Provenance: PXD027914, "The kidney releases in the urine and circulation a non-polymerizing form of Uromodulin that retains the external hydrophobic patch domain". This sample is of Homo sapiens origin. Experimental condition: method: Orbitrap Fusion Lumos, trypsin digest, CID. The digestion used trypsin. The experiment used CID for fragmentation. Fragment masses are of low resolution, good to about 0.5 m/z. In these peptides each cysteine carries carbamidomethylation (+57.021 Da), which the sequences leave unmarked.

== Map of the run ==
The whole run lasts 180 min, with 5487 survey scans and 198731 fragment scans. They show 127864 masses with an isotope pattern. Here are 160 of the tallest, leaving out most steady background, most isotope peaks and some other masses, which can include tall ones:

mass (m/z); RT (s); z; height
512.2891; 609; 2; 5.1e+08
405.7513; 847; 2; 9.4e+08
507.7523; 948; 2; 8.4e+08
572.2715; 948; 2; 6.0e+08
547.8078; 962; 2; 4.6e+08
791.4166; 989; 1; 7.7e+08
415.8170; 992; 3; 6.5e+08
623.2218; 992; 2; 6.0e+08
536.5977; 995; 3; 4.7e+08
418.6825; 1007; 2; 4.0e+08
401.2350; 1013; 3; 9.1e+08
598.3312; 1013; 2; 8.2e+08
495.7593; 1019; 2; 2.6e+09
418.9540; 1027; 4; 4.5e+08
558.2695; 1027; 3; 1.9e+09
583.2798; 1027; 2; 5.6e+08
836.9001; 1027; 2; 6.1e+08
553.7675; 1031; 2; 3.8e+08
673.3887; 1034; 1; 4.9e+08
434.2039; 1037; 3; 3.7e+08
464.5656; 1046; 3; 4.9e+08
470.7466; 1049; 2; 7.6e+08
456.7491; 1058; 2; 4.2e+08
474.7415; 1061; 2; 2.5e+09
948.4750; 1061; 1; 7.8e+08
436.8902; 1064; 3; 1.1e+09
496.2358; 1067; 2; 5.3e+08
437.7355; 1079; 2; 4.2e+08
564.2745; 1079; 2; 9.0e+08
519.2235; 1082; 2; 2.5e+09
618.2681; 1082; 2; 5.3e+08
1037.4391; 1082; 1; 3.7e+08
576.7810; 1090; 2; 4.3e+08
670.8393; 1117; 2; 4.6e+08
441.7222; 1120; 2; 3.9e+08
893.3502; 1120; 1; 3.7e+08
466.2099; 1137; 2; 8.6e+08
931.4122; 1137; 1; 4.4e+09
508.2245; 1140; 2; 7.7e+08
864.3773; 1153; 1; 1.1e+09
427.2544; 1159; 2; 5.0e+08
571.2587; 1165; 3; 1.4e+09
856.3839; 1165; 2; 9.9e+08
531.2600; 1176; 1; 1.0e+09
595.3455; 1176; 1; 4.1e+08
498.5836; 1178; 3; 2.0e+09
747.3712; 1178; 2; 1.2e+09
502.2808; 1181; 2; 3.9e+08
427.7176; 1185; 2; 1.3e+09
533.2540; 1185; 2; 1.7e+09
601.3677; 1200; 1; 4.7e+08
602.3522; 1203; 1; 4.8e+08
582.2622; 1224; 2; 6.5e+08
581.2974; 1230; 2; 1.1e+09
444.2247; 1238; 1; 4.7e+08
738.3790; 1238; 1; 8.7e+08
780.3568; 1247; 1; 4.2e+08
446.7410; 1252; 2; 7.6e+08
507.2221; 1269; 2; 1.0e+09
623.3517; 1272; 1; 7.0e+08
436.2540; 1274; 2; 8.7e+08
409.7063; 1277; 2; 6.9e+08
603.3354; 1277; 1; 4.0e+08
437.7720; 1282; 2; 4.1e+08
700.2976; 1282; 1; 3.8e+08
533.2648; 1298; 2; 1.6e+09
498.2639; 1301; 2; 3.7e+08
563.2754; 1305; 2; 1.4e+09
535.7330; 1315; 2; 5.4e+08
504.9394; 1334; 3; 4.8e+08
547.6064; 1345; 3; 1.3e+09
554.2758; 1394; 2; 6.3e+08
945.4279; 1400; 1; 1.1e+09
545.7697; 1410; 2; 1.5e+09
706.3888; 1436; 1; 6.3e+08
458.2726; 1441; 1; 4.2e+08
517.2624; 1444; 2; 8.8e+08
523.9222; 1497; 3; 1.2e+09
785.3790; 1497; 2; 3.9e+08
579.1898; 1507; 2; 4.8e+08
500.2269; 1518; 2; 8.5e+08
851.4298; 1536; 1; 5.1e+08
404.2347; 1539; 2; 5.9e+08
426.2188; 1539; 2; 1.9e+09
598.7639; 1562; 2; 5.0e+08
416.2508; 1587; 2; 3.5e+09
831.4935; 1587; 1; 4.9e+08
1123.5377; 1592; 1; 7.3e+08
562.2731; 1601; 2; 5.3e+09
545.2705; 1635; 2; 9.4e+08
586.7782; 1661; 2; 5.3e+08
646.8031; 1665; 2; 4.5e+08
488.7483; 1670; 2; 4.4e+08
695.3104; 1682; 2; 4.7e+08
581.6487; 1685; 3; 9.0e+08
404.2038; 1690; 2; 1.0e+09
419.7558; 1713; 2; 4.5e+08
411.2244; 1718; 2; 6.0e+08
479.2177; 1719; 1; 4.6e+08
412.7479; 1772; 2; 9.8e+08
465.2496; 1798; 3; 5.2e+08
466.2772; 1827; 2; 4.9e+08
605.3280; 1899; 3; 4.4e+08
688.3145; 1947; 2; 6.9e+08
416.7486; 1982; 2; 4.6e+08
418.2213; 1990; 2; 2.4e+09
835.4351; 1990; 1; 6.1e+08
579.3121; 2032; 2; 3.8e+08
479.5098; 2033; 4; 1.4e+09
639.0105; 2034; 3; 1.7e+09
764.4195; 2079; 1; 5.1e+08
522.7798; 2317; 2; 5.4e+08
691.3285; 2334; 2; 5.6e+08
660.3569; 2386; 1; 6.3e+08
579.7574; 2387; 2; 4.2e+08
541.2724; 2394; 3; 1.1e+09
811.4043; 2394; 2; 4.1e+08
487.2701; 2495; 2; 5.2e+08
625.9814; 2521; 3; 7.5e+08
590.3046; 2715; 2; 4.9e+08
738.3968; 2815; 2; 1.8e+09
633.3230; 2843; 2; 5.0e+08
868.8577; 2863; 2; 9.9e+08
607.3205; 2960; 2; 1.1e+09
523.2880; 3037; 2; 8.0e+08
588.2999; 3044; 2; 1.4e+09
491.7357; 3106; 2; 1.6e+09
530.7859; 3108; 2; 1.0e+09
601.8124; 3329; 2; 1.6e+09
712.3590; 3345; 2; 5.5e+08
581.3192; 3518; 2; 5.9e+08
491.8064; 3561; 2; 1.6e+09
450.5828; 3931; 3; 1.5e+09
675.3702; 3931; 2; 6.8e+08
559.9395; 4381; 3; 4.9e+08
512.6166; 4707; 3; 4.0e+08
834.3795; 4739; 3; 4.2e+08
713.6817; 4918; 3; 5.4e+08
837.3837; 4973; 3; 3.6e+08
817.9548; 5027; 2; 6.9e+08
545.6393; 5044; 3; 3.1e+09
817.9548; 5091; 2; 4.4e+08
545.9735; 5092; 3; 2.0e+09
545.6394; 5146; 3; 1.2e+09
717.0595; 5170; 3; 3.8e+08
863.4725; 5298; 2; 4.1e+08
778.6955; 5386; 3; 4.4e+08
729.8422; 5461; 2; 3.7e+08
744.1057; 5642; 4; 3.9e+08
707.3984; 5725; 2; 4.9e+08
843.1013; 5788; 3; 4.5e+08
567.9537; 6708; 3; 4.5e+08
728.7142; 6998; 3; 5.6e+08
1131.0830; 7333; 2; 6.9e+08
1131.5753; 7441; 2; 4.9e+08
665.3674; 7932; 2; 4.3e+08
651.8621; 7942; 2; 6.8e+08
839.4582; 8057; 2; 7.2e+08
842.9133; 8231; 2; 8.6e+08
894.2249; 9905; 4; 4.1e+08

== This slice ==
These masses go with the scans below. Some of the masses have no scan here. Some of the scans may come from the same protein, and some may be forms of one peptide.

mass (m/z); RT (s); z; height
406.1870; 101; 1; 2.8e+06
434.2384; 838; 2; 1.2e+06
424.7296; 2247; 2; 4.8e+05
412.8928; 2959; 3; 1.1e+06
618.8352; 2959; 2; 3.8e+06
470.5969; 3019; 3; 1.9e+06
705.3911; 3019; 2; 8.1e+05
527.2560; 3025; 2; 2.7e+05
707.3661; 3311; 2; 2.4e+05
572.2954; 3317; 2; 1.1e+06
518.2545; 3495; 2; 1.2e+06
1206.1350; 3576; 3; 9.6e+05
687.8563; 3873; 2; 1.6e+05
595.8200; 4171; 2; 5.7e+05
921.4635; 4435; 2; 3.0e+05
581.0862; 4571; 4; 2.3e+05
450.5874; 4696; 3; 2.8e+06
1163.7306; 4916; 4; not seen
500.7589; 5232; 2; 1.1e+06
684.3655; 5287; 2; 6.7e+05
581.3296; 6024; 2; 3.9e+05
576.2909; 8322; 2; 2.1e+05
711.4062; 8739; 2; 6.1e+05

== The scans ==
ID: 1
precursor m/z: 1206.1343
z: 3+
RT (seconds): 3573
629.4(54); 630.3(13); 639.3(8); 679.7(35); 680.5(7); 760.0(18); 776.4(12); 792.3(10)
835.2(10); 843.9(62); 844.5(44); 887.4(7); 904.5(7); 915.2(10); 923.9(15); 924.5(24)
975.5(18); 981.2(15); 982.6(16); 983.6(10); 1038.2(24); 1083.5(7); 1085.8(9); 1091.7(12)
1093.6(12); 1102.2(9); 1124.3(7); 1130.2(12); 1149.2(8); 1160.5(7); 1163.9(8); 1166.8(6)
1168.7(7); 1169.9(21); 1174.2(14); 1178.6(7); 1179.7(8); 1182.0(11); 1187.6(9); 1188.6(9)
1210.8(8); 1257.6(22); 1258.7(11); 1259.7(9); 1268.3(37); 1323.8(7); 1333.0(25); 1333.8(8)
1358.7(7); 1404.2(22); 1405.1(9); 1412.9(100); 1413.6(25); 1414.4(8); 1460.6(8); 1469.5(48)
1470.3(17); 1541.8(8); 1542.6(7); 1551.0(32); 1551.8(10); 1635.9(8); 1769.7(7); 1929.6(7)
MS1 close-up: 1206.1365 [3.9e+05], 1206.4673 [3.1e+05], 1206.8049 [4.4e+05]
Peptide: LDDGDYLCEDGCQNN[Deamidated]CPACTPGQAQHYEGDR (low) / LDDGDYLCEDGCQN[Deamidated]NCPACTPGQAQHYEGDR (very low) / LDDGDYLCEDGCQNNCPACTPGQAQHYEGDR as its M+1 isotope (very low) / LDDGDYLCEDGCQ[Deamidated]NNCPACTPGQAQHYEGDR (very low)
Marked peaks for the first candidate: 629.4 is y11^2, 639.3 is y5, 679.7 is y12^2, 760.0 is y13^2, 776.4 is y6, 843.9 is y15^2, 887.4 is y7-NH3, 904.5 is y7, 915.2 is y16-H2O^2, 923.9 is y16^2, 975.5 is y8, 1093.6 is y19-H2O^2, 1130.2 is b19^2 or y29^3, 1160.5 is y10, 1168.7 is y30^3, 1178.6 is b10-H2O, 1257.6 is y11, 1258.7 is y11 iso1, 1268.3 is y22^2, 1333.0 is y23^2, 1358.7 is y12, 1404.2 is y24-H2O^2, 1412.9 is y24^2, 1413.6 is b12, 1414.4 is b12 iso1, 1460.6 is y25-H2O^2, 1469.5 is y25^2, 1551.0 is y26^2, 1635.9 is b28^2

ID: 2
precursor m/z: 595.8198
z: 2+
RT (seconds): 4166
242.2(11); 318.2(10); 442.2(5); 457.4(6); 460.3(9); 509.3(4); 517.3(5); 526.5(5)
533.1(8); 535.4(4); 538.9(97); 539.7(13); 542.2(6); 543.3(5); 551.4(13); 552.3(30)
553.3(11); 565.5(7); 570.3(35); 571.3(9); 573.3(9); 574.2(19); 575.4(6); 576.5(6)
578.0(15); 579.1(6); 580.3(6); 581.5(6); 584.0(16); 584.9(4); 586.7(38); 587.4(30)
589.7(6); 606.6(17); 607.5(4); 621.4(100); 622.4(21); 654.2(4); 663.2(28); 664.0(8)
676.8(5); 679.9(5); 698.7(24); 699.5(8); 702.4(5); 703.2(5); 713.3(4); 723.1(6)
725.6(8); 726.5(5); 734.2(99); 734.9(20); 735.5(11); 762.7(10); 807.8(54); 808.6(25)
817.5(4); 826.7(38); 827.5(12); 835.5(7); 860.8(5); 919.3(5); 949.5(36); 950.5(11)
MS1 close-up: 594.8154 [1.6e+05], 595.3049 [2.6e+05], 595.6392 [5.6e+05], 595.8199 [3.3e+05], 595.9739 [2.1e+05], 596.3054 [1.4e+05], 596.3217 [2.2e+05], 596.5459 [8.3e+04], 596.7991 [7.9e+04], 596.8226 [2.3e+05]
Peptide: LQNTIPWYR (high)
Marked peaks: 242.2 is b2, 457.4 is b4, 552.3 is b5-H2O, 570.3 is b5, 571.3 is b5 iso1, 586.7 is parent-H2O^2, 621.4 is y4, 622.4 is y4 iso1, 734.2 is y5, 817.5 is y6-H2O, 949.5 is y7, 950.5 is y7 iso1

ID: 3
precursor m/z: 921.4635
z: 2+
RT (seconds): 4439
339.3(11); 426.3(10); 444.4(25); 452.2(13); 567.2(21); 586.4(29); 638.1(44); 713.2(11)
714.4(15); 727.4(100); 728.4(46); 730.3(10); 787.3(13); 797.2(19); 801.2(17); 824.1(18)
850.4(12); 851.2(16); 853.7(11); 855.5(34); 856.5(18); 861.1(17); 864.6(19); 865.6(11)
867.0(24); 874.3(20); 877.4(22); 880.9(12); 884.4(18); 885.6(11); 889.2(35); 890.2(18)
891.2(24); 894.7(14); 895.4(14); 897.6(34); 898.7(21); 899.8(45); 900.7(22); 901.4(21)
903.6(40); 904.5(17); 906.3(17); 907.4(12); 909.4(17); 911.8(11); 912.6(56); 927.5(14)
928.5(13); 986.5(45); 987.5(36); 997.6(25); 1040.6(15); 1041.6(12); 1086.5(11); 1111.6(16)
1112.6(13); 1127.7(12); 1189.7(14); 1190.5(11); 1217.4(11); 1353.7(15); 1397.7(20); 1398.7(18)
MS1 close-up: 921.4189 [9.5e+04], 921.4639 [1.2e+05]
Peptide: [Carbamyl]-VTASSPVAVLSGHSCAQK (low)
Marked peaks: 586.4 is b6, 730.3 is y6, 787.3 is y7, 850.4 is y17^2, 855.5 is b9, 856.5 is b9 iso1, 874.3 is y8, 912.6 is parent-H2O^2, 987.5 is y9, 1086.5 is y10, 1353.7 is y13

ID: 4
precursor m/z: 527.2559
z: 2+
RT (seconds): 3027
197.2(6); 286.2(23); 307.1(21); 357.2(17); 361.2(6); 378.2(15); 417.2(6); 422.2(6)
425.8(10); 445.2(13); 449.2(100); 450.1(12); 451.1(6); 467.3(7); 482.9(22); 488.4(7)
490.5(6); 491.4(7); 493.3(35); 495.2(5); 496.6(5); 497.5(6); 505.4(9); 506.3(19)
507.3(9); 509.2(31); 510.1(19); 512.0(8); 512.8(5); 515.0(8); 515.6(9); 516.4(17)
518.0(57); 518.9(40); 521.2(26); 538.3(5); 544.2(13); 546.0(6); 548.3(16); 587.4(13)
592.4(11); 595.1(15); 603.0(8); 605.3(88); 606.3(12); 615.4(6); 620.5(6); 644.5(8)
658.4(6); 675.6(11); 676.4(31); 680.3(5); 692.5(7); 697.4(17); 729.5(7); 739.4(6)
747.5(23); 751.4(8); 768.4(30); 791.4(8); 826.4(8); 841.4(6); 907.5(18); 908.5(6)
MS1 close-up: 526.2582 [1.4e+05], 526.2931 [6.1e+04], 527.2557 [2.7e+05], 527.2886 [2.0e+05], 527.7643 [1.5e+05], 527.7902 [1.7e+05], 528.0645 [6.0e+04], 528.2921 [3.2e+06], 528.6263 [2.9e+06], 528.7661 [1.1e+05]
Peptide: ALASYVAACQ (high)
Marked peaks: 307.1 is y2, 361.2 is y3-NH3, 378.2 is y3, 449.2 is y4, 450.1 is y4 iso1, 488.4 is b5-H2O, 506.3 is b5, 507.3 is b5 iso1, 518.0 is parent-H2O^2, 548.3 is y5, 587.4 is b6-H2O, 605.3 is b6, 606.3 is b6 iso1, 658.4 is b7-H2O, 676.4 is b7, 729.5 is b8-H2O, 747.5 is b8, 907.5 is b9, 908.5 is b9 iso1

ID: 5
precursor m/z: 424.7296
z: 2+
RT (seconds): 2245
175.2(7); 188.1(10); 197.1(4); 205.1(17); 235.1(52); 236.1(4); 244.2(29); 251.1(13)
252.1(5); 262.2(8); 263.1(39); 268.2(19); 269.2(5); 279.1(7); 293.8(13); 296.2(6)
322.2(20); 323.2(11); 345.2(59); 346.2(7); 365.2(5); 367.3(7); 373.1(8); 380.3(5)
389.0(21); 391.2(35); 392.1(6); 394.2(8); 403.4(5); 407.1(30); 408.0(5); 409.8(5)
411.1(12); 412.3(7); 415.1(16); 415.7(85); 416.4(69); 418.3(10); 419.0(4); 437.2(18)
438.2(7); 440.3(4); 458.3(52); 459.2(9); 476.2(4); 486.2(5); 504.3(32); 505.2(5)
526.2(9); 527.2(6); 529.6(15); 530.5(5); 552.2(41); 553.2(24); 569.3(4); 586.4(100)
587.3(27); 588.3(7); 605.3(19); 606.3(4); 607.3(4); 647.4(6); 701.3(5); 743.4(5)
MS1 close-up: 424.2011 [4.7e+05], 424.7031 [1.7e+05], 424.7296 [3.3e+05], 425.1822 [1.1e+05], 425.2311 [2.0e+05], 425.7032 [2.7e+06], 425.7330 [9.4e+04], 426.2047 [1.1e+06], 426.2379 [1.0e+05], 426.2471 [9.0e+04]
Peptide: DFQITPK (high)
Marked peaks: 235.1 is a2, 244.2 is y2, 263.1 is b2, 293.8 is y5^2, 345.2 is y3, 367.3 is y6^2, 373.1 is b3-H2O, 391.2 is b3, 392.1 is b3 iso1, 415.7 is parent-H2O^2, 440.3 is y4-H2O, 458.3 is y4, 459.2 is y4 iso1, 476.2 is a4, 486.2 is b4-H2O, 504.3 is b4, 505.2 is b4 iso1, 569.3 is y5-NH3, 586.4 is y5, 605.3 is b5, 606.3 is b5 iso1

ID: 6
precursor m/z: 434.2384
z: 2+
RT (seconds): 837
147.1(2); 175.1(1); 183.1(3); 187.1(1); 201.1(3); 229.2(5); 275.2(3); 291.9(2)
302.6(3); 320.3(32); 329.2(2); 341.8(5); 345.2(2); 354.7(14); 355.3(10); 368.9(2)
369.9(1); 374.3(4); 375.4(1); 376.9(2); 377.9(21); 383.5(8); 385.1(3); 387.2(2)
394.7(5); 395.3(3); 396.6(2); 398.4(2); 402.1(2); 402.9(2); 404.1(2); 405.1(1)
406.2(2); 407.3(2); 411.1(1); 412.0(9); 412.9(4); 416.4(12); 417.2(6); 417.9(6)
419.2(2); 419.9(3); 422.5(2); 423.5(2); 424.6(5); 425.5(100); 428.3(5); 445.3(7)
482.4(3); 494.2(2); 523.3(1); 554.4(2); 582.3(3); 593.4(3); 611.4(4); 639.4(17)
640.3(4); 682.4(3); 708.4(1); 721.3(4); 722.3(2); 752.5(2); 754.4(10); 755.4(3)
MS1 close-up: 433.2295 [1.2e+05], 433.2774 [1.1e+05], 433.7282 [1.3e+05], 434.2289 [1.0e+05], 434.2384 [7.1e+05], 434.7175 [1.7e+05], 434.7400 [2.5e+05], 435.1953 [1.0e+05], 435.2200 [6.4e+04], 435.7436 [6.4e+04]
Peptide: IDGHAVGAK (high)
Marked peaks: 229.2 is b2, 275.2 is y3, 320.3 is y7^2, 374.3 is y4, 375.4 is y4 iso1, 377.9 is y8^2, 425.5 is parent-H2O^2, 428.3 is y5-NH3, 445.3 is y5, 582.3 is y6, 593.4 is b6, 639.4 is y7, 640.3 is y7 iso1, 721.3 is b8, 722.3 is b8 iso1, 754.4 is y8, 755.4 is y8 iso1

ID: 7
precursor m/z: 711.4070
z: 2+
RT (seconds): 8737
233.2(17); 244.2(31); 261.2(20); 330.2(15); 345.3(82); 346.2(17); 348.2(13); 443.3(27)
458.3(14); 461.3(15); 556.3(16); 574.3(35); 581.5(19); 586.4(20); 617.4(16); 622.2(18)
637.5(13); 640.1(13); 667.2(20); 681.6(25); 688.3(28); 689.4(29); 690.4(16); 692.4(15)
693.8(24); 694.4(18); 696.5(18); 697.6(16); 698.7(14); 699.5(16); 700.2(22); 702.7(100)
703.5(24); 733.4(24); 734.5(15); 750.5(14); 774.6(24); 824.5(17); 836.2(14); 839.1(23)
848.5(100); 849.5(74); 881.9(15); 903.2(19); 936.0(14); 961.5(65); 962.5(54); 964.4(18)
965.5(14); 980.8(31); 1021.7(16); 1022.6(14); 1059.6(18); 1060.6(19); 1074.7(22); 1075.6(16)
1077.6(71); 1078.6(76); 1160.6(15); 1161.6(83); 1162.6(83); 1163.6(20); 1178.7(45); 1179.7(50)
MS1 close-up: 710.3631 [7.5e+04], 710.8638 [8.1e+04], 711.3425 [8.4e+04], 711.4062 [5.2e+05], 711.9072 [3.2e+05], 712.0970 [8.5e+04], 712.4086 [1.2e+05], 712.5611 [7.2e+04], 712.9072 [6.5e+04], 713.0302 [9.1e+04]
Relative to scan 5, this peptide measures about 573.35 Da heavier. Recurring here: that scan's y2, y3, y4 and y5. Shifted by that mass: scan 5's b3 to 964.4 (b8 here), b4 to 1077.6 (b9 here), b5 to 1178.7 (b10 here).
Peptide: FLSLLDFQITPK (high)
Marked peaks: 233.2 is a2, 244.2 is y2, 261.2 is b2, 330.2 is b3-H2O, 345.3 is y3, 348.2 is b3, 443.3 is b4-H2O, 458.3 is y4, 461.3 is b4, 556.3 is b5-H2O, 574.3 is b5, 581.5 is y10^2, 586.4 is y5, 689.4 is b6, 690.4 is b6 iso1, 702.7 is parent-H2O^2, 733.4 is y6, 848.5 is y7, 961.5 is y8, 964.4 is b8, 965.5 is b8 iso1, 1059.6 is b9-H2O, 1060.6 is b9-NH3, 1074.7 is y9, 1075.6 is y9 iso1, 1077.6 is b9, 1160.6 is b10-H2O, 1161.6 is y10, 1178.7 is b10

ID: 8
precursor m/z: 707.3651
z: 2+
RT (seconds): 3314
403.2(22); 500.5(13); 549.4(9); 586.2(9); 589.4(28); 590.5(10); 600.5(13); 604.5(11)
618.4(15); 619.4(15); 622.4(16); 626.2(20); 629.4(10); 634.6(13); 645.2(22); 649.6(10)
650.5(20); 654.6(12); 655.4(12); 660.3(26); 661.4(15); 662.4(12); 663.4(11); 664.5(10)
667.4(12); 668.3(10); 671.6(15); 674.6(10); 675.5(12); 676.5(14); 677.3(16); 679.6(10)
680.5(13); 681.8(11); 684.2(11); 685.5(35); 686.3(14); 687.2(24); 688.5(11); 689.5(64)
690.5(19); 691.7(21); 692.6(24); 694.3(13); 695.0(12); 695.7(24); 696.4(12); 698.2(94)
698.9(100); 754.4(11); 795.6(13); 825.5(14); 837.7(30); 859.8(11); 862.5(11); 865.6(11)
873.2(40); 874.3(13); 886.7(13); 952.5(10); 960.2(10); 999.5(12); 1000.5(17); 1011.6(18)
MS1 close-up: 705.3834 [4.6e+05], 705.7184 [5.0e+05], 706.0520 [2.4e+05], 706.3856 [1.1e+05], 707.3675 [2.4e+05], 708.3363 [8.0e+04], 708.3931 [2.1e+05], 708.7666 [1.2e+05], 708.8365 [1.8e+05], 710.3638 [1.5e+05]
Peptide: AVLQENVAWGNGR (high)
Marked peaks: 403.2 is y4, 589.4 is y5, 590.5 is y5 iso1, 655.4 is b6, 660.3 is y6, 698.2 is parent-H2O^2, 754.4 is b7, 825.5 is b8, 1011.6 is b9

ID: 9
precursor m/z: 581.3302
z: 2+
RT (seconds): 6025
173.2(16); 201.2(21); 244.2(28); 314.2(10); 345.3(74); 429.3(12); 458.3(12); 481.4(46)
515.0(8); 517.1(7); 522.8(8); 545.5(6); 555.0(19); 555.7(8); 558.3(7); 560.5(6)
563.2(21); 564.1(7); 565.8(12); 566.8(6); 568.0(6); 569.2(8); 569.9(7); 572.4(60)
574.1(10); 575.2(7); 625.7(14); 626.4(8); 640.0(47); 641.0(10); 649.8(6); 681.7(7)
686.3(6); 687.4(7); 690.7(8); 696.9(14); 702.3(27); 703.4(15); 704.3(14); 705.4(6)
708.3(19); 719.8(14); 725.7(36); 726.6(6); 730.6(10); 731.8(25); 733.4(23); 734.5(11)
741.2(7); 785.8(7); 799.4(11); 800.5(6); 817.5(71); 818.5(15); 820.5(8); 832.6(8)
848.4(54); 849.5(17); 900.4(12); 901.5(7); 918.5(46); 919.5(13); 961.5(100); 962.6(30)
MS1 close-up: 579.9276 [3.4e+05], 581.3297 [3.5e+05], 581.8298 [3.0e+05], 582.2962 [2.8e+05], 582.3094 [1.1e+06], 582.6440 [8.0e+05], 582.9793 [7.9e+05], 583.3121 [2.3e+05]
Against scan 7, this peptide measures about 260.15 Da lighter. Shared peaks include scan 7's y2, y3, y4, y6, y7 and y8. Moved by the same mass: scan 7's b4 to 201.2 (b2 here), b5 to 314.2 (b3 here), b6 to 429.3 (b4 here), b9 to 817.5 (b7 here), b10 to 918.5 (b8 here).
Peptide: SLLDFQITPK (high)
Marked peaks: 173.2 is a2, 201.2 is b2, 244.2 is y2, 314.2 is b3, 345.3 is y3, 429.3 is b4, 458.3 is y4, 481.4 is y8^2, 558.3 is b5-H2O, 572.4 is parent-H2O^2, 686.3 is b6-H2O, 687.4 is b6-NH3, 733.4 is y6, 734.5 is y6 iso1, 799.4 is b7-H2O, 817.5 is b7, 818.5 is b7 iso1, 848.4 is y7, 849.5 is y7 iso1, 900.4 is b8-H2O, 918.5 is b8, 919.5 is b8 iso1, 961.5 is y8, 962.6 is y8 iso1

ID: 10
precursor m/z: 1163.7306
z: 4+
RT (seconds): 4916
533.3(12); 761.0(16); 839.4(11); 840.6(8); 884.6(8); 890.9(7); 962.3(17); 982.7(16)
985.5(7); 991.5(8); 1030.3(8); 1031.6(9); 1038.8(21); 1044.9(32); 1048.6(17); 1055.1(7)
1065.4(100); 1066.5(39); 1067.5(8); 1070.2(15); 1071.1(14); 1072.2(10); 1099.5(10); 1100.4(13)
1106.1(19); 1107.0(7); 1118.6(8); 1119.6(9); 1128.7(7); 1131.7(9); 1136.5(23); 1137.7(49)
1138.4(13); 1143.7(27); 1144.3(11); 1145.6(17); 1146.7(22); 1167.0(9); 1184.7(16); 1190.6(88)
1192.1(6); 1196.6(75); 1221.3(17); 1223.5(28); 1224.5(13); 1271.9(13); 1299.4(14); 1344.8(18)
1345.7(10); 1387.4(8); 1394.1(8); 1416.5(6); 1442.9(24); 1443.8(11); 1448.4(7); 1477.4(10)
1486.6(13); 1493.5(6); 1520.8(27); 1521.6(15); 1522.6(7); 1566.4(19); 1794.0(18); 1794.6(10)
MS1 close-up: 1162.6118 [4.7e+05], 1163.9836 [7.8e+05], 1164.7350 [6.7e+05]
Peptide: RPDFCPLQ[Deamidated]CPAHSHYELCGDSCPVSCPSLSAPEGCESACR (low) / R[Deamidated]PDFCPLQCPAHSHYELCGDSCPVSCPSLSAPEGCESACR (very low) / RPDFCPLQCPAHSHYELCGDSCPVSCPSLSAPEGCESACR as its M+1 isotope (very low)
Marked peaks for the first candidate: 533.3 is y9^2, 761.0 is y14^2, 839.4 is y7, 884.6 is y16^2, 982.7 is y18^2, 1044.9 is b26^3, 1065.4 is y9, 1066.5 is y9 iso1, 1106.1 is y20^2, 1118.6 is y10-H2O, 1136.5 is y10, 1192.1 is y22^2, 1196.6 is b31^3, 1221.3 is b20^2, 1223.5 is y11, 1224.5 is y11 iso1, 1271.9 is y23^2 or b33^3, 1387.4 is b36^3, 1416.5 is b37^3, 1486.6 is b25^2, 1520.8 is y14, 1521.6 is y14 iso1, 1794.6 is b31^2

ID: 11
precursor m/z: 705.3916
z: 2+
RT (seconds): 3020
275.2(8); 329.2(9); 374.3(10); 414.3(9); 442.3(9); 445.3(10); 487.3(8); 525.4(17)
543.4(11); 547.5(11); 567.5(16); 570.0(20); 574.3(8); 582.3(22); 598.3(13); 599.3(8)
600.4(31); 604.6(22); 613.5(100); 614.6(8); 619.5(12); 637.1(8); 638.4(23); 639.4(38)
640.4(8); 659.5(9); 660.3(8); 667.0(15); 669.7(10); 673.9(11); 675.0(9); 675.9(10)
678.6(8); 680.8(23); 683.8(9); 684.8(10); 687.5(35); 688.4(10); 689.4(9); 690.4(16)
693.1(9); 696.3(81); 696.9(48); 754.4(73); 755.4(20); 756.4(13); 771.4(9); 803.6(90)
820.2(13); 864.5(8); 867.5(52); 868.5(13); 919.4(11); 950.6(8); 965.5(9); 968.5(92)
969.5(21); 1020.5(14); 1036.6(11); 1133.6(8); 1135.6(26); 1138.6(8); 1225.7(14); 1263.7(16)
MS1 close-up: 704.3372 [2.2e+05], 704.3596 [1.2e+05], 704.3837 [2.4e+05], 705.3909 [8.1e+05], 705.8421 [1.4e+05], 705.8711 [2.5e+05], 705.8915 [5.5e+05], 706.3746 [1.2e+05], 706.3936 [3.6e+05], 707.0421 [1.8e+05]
Relative to scan 6, this peptide measures about 542.31 Da heavier. Shared peaks include that scan's y3, y4, y5, y6, y7 and y8. Moved by the same mass: scan 6's b2 to 771.4 (b8 here), b6 to 1135.6 (b12 here), b8 to 1263.7 (b14 here).
Peptide: AISGLTIDGHAVGAK (high)
Marked peaks: 275.2 is y3, 329.2 is b4, 374.3 is y4, 414.3 is a5, 442.3 is b5, 445.3 is y5, 525.4 is b6-H2O, 543.4 is b6, 570.0 is y12^2, 582.3 is y6, 613.5 is y13^2, 638.4 is b7-H2O, 639.4 is y7, 640.4 is y7 iso1, 696.3 is parent-H2O^2, 754.4 is y8, 755.4 is y8 iso1, 771.4 is b8, 867.5 is y9, 868.5 is y9 iso1, 950.6 is y10-H2O, 965.5 is b10, 968.5 is y10, 969.5 is y10 iso1, 1036.6 is b11, 1135.6 is b12, 1138.6 is y12, 1225.7 is y13, 1263.7 is b14

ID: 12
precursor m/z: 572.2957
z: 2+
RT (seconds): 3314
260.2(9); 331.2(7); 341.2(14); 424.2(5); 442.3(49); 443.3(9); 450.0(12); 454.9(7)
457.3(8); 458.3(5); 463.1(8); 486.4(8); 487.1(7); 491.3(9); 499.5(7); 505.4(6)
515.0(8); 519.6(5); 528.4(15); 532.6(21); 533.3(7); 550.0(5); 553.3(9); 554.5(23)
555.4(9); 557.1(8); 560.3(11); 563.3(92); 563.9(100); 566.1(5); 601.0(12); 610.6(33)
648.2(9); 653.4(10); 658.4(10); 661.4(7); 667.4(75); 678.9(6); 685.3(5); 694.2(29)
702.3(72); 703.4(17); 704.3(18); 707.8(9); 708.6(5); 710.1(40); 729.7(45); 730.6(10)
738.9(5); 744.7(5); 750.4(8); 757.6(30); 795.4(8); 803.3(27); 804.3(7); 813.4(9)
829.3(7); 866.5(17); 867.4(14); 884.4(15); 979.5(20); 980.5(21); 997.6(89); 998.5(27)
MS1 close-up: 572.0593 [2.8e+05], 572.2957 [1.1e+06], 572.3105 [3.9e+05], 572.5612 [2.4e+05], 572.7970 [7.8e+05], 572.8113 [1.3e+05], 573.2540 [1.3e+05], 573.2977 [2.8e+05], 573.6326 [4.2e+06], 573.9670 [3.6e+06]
Peptide: ILNTPNCALQ (high)
Marked peaks: 260.2 is y2, 331.2 is y3, 341.2 is b3, 424.2 is b4-H2O, 442.3 is b4, 443.3 is b4 iso1, 491.3 is y4, 563.3 is parent-H2O^2, 653.4 is b6, 685.3 is y6-NH3, 702.3 is y6, 703.4 is y6 iso1, 795.4 is b7-H2O, 803.3 is y7, 804.3 is y7 iso1, 813.4 is b7, 866.5 is b8-H2O, 884.4 is b8, 979.5 is b9-H2O, 980.5 is b9-NH3, 997.6 is b9, 998.5 is b9 iso1

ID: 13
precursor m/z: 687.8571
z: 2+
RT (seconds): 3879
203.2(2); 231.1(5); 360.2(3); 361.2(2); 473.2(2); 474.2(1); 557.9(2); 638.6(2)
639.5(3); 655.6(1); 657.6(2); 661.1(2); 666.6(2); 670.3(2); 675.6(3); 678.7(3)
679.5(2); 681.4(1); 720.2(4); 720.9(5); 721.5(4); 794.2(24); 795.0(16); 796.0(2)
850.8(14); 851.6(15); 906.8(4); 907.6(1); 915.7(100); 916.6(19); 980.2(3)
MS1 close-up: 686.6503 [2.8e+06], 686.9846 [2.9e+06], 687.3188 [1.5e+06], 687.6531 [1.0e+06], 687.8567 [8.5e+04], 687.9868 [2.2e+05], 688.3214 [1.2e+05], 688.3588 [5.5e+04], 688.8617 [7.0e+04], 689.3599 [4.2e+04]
Peptide: FLQNYQLAYSK (low)
Marked peaks: 678.7 is parent-H2O^2, 794.2 is b6, 795.0 is b6 iso1

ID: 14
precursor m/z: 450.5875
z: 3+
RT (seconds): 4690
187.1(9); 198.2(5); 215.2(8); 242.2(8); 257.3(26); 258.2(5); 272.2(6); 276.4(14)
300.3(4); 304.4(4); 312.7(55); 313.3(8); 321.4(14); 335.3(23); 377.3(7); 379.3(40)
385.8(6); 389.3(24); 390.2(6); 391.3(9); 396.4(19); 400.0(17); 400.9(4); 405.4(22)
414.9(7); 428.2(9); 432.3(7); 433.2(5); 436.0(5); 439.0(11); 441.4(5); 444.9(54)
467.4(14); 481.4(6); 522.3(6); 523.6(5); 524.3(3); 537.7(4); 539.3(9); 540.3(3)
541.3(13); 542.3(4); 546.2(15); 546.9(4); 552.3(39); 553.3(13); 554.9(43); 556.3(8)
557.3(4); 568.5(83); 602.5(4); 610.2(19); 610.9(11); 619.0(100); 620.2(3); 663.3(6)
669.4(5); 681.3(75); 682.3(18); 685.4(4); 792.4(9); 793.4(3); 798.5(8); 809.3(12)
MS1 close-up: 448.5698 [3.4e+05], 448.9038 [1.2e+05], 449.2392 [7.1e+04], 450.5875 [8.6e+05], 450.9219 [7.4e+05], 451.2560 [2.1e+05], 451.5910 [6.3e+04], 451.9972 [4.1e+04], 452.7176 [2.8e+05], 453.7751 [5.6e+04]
Peptide: LKWIQEYLEK (high)
Marked peaks: 242.2 is b2, 335.3 is b5^2, 389.3 is y3, 390.2 is y3 iso1, 400.0 is b6^2, 405.4 is y6^2, 428.2 is b3, 444.9 is parent-H2O^3, 481.4 is b7^2, 541.3 is b4, 542.3 is b4 iso1, 552.3 is y4, 553.3 is y4 iso1, 554.9 is y8^2, 602.5 is b9^2, 619.0 is y9^2, 663.3 is y5-H2O, 669.4 is b5, 681.3 is y5, 682.3 is y5 iso1, 792.4 is y6-NH3, 793.4 is y6-NH3 iso1, 798.5 is b6, 809.3 is y6

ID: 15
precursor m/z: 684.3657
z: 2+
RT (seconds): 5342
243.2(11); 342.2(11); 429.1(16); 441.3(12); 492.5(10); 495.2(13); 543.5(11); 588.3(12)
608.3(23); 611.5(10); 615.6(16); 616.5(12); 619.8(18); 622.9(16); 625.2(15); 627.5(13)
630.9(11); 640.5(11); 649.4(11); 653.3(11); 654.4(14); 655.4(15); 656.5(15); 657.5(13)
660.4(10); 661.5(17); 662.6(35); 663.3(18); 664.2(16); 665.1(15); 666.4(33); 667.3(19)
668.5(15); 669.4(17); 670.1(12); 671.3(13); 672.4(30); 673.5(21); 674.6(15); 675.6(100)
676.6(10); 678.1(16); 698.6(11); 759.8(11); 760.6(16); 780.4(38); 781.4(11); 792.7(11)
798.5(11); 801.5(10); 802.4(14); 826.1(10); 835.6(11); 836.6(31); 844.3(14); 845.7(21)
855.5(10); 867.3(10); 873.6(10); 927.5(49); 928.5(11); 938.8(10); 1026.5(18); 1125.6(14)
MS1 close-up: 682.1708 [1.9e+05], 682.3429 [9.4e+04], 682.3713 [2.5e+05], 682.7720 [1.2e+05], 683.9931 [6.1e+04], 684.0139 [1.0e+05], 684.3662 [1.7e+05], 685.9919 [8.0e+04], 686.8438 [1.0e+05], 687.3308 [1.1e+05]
Peptide: LEVVFTALM[Oxidation]NSK (high)
Marked peaks: 243.2 is b2, 342.2 is b3, 441.3 is b4, 495.2 is y4, 588.3 is b5, 608.3 is y5, 675.6 is parent-H2O^2, 760.6 is b7, 780.4 is y7, 781.4 is y7 iso1, 855.5 is b8-H2O, 873.6 is b8, 927.5 is y8, 928.5 is y8 iso1, 1026.5 is y9, 1125.6 is y10

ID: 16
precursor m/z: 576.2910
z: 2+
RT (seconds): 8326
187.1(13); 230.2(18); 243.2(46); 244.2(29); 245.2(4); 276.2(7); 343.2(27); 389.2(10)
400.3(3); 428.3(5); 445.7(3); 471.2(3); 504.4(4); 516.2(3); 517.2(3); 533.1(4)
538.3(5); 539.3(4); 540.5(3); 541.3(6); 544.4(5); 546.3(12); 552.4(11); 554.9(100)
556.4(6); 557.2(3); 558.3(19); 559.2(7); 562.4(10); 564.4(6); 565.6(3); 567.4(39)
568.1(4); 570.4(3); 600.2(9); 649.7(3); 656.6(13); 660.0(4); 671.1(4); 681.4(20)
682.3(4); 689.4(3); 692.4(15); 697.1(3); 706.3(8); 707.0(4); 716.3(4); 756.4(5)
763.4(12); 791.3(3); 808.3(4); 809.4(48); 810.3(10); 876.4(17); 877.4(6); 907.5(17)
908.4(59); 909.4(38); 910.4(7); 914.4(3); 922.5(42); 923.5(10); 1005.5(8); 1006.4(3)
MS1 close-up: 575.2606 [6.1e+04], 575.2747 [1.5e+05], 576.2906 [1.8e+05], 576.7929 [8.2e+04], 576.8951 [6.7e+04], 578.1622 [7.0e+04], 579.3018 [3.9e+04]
Compared with scan 14, the neutral mass is about 198.17 Da lighter. The peaks in common include scan 14's y3, y4, y5 and y6. Shifted by that mass: that scan's b3 to 230.2 (b1 here), b4 to 343.2 (b2 here), b5 to 471.2 (b3 here), b6 to 600.2 (b4 here).
Peptide: [Carbamyl]-WIQEYLEK (fairly high)
Marked peaks: 230.2 is b1, 276.2 is y2, 343.2 is b2, 389.2 is y3, 471.2 is b3, 552.4 is y4, 567.4 is parent-H2O^2, 600.2 is b4, 681.4 is y5, 682.3 is y5 iso1, 763.4 is b5, 791.3 is y6-H2O, 809.4 is y6, 810.3 is y6 iso1, 876.4 is b6, 877.4 is b6 iso1, 922.5 is y7, 923.5 is y7 iso1, 1005.5 is b7, 1006.4 is b7 iso1

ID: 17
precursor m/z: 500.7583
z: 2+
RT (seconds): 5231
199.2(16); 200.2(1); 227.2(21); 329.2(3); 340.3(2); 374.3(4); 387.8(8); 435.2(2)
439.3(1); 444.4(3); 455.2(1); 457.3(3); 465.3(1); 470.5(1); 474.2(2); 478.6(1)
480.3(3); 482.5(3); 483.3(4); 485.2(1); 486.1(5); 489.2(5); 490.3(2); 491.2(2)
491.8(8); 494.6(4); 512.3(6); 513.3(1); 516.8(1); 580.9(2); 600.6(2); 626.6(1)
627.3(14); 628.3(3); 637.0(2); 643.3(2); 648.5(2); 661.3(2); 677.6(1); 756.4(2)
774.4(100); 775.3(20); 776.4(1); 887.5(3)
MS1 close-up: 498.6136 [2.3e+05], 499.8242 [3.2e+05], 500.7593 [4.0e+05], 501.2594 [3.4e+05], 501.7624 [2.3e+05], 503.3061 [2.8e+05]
Peptide: LLFDGDAHL (high)
Marked peaks: 199.2 is a2, 227.2 is b2, 340.3 is y3, 374.3 is b3, 387.8 is y7^2, 444.4 is y8^2, 489.2 is b4, 490.3 is b4 iso1, 491.8 is parent-H2O^2, 512.3 is y5, 513.3 is y5 iso1, 627.3 is y6, 628.3 is y6 iso1, 661.3 is b6, 774.4 is y7, 775.3 is y7 iso1, 887.5 is y8

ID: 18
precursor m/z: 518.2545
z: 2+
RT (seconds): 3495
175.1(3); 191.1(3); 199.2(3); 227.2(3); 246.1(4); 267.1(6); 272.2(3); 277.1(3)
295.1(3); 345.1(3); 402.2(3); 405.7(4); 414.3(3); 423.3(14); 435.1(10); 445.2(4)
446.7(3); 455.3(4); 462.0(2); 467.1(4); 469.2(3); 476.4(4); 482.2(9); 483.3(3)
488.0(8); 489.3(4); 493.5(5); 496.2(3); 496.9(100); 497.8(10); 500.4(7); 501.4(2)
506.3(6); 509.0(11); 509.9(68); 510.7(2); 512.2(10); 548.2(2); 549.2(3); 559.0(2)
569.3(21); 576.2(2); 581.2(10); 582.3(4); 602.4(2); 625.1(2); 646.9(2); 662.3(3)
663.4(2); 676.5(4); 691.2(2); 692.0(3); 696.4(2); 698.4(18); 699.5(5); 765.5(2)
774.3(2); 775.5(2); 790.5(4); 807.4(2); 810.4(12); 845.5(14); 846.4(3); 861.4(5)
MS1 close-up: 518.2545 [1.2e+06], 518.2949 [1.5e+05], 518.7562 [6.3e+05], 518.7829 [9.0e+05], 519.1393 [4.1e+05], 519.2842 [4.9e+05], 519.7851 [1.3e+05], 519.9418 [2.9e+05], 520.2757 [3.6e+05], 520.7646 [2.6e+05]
Peptide: [Carbamyl]-FFESHVAR (fairly high)
Marked peaks: 175.1 is y1, 191.1 is b1, 246.1 is y2, 423.3 is y7^2, 467.1 is b3, 482.2 is y4, 483.3 is y4 iso1, 509.0 is parent-H2O^2, 569.3 is y5, 691.2 is b5, 698.4 is y6, 699.5 is y6 iso1, 790.5 is b6, 845.5 is y7, 846.4 is y7 iso1, 861.4 is b7

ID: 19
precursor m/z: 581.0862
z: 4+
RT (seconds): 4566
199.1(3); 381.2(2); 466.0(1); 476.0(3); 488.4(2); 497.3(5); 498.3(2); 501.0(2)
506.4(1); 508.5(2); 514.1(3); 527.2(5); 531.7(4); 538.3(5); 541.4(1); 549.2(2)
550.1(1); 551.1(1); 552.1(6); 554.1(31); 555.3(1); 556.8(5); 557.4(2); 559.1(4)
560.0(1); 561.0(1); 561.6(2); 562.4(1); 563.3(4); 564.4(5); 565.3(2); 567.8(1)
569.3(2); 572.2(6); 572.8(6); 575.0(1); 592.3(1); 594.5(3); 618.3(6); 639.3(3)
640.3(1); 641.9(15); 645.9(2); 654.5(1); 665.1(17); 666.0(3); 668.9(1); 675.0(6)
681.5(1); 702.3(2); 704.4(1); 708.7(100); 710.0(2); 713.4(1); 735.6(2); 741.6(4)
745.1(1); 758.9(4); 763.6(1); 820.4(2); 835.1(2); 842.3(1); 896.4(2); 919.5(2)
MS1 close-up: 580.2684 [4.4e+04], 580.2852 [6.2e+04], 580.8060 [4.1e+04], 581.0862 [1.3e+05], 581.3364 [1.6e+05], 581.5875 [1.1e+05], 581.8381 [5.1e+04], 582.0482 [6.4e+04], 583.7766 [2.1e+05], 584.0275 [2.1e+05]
Peptide: unknown

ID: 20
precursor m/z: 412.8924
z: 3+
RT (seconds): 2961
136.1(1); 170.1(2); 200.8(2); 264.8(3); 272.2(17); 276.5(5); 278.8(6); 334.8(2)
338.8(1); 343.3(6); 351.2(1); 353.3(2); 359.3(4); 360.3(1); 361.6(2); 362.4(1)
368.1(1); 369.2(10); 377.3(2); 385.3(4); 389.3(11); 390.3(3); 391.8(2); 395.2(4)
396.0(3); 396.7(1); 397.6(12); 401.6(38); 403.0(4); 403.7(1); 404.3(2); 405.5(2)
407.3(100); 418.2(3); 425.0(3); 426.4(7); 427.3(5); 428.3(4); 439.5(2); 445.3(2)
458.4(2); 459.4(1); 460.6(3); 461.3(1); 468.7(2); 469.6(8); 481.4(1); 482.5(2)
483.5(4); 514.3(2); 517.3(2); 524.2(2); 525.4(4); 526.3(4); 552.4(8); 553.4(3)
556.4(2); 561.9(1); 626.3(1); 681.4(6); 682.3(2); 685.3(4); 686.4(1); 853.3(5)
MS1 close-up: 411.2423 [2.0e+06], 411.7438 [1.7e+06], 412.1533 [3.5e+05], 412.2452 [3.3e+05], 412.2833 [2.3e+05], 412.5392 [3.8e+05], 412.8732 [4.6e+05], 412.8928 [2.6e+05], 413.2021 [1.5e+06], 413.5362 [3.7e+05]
Compared with scan 14, the neutral mass is about 113.09 Da lighter. Recurring here: scan 14's y3, y4 and y5. Shifted by that mass, divided by the ion's charge: that scan's b5 to 556.4 (b4 here), b5^2 to 278.8 (b4^2 here), b6 to 685.3 (b5 here), b6^2 to 343.3 (b5^2 here), b7^2 to 425.0 (b6^2 here).
Peptide: KWIQEYLEK (high)
Marked peaks: 278.8 is b4^2, 343.3 is b5^2, 389.3 is y3, 390.3 is y3 iso1, 407.3 is parent-H2O^3, 425.0 is b6^2, 552.4 is y4, 553.4 is y4 iso1, 556.4 is b4, 681.4 is y5, 682.3 is y5 iso1, 685.3 is b5, 686.4 is b5 iso1

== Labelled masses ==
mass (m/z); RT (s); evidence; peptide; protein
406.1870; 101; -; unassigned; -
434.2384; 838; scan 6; IDGHAVGAK; FCGBP
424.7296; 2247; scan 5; DFQITPK; CETP
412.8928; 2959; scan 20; KWIQEYLEK; CXCL12
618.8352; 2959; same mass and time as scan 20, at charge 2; KWIQEYLEK; CXCL12
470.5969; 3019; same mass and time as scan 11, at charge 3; AISGLTIDGHAVGAK; FCGBP
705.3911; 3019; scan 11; AISGLTIDGHAVGAK; FCGBP
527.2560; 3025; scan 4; ALASYVAACQ; FCGBP
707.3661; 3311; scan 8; AVLQENVAWGNGR; FCGBP
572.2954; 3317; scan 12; ILNTPNCALQ; CXCL12
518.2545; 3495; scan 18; [Carbamyl]-FFESHVAR; CXCL12
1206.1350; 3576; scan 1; LDDGDYLCEDGCQNN[Deamidated]CPACTPGQAQHYEGDR (modification uncertain); FCGBP
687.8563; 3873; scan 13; FLQNYQLAYSK (uncertain); FCGBP, if the peptide is right
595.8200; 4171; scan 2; LQNTIPWYR; FCGBP
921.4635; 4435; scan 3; [Carbamyl]-VTASSPVAVLSGHSCAQK (only a guess); FCGBP, if the peptide is right
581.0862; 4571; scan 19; unassigned; -
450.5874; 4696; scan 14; LKWIQEYLEK; CXCL12
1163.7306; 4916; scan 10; RPDFCPLQ[Deamidated]CPAHSHYELCGDSCPVSCPSLSAPEGCESACR (uncertain); FCGBP, if the peptide is right
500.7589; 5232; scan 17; LLFDGDAHL; FCGBP
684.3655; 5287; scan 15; LEVVFTALM[Oxidation]NSK; CETP
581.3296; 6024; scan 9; SLLDFQITPK; CETP
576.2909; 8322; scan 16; [Carbamyl]-WIQEYLEK; CXCL12
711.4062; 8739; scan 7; FLSLLDFQITPK; CETP

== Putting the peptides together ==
- Scans 1, 2, 4, 6, 8, 11 and 17: 7 peptides of IgGFc-binding protein (FCGBP, Q9Y6R7). These scans cover residues 366-380, 642-672, 1292-1304, 1922-1931, 4962-4970 and 5268-5276 of its 5405 residues. Scans 3, 10 and 13 may belong here too.
- Scans 5, 7, 9 and 15: 4 peptides of Cholesteryl ester transfer protein (CETP, P11597). These scans cover residues 398-409 and 442-453 of its 493 residues.
- Scans 12, 14, 16, 18 and 20: 5 peptides of Stromal cell-derived factor 1 (CXCL12, P48061). These scans cover residues 34-41, 49-58 and 76-85 of its 93 residues.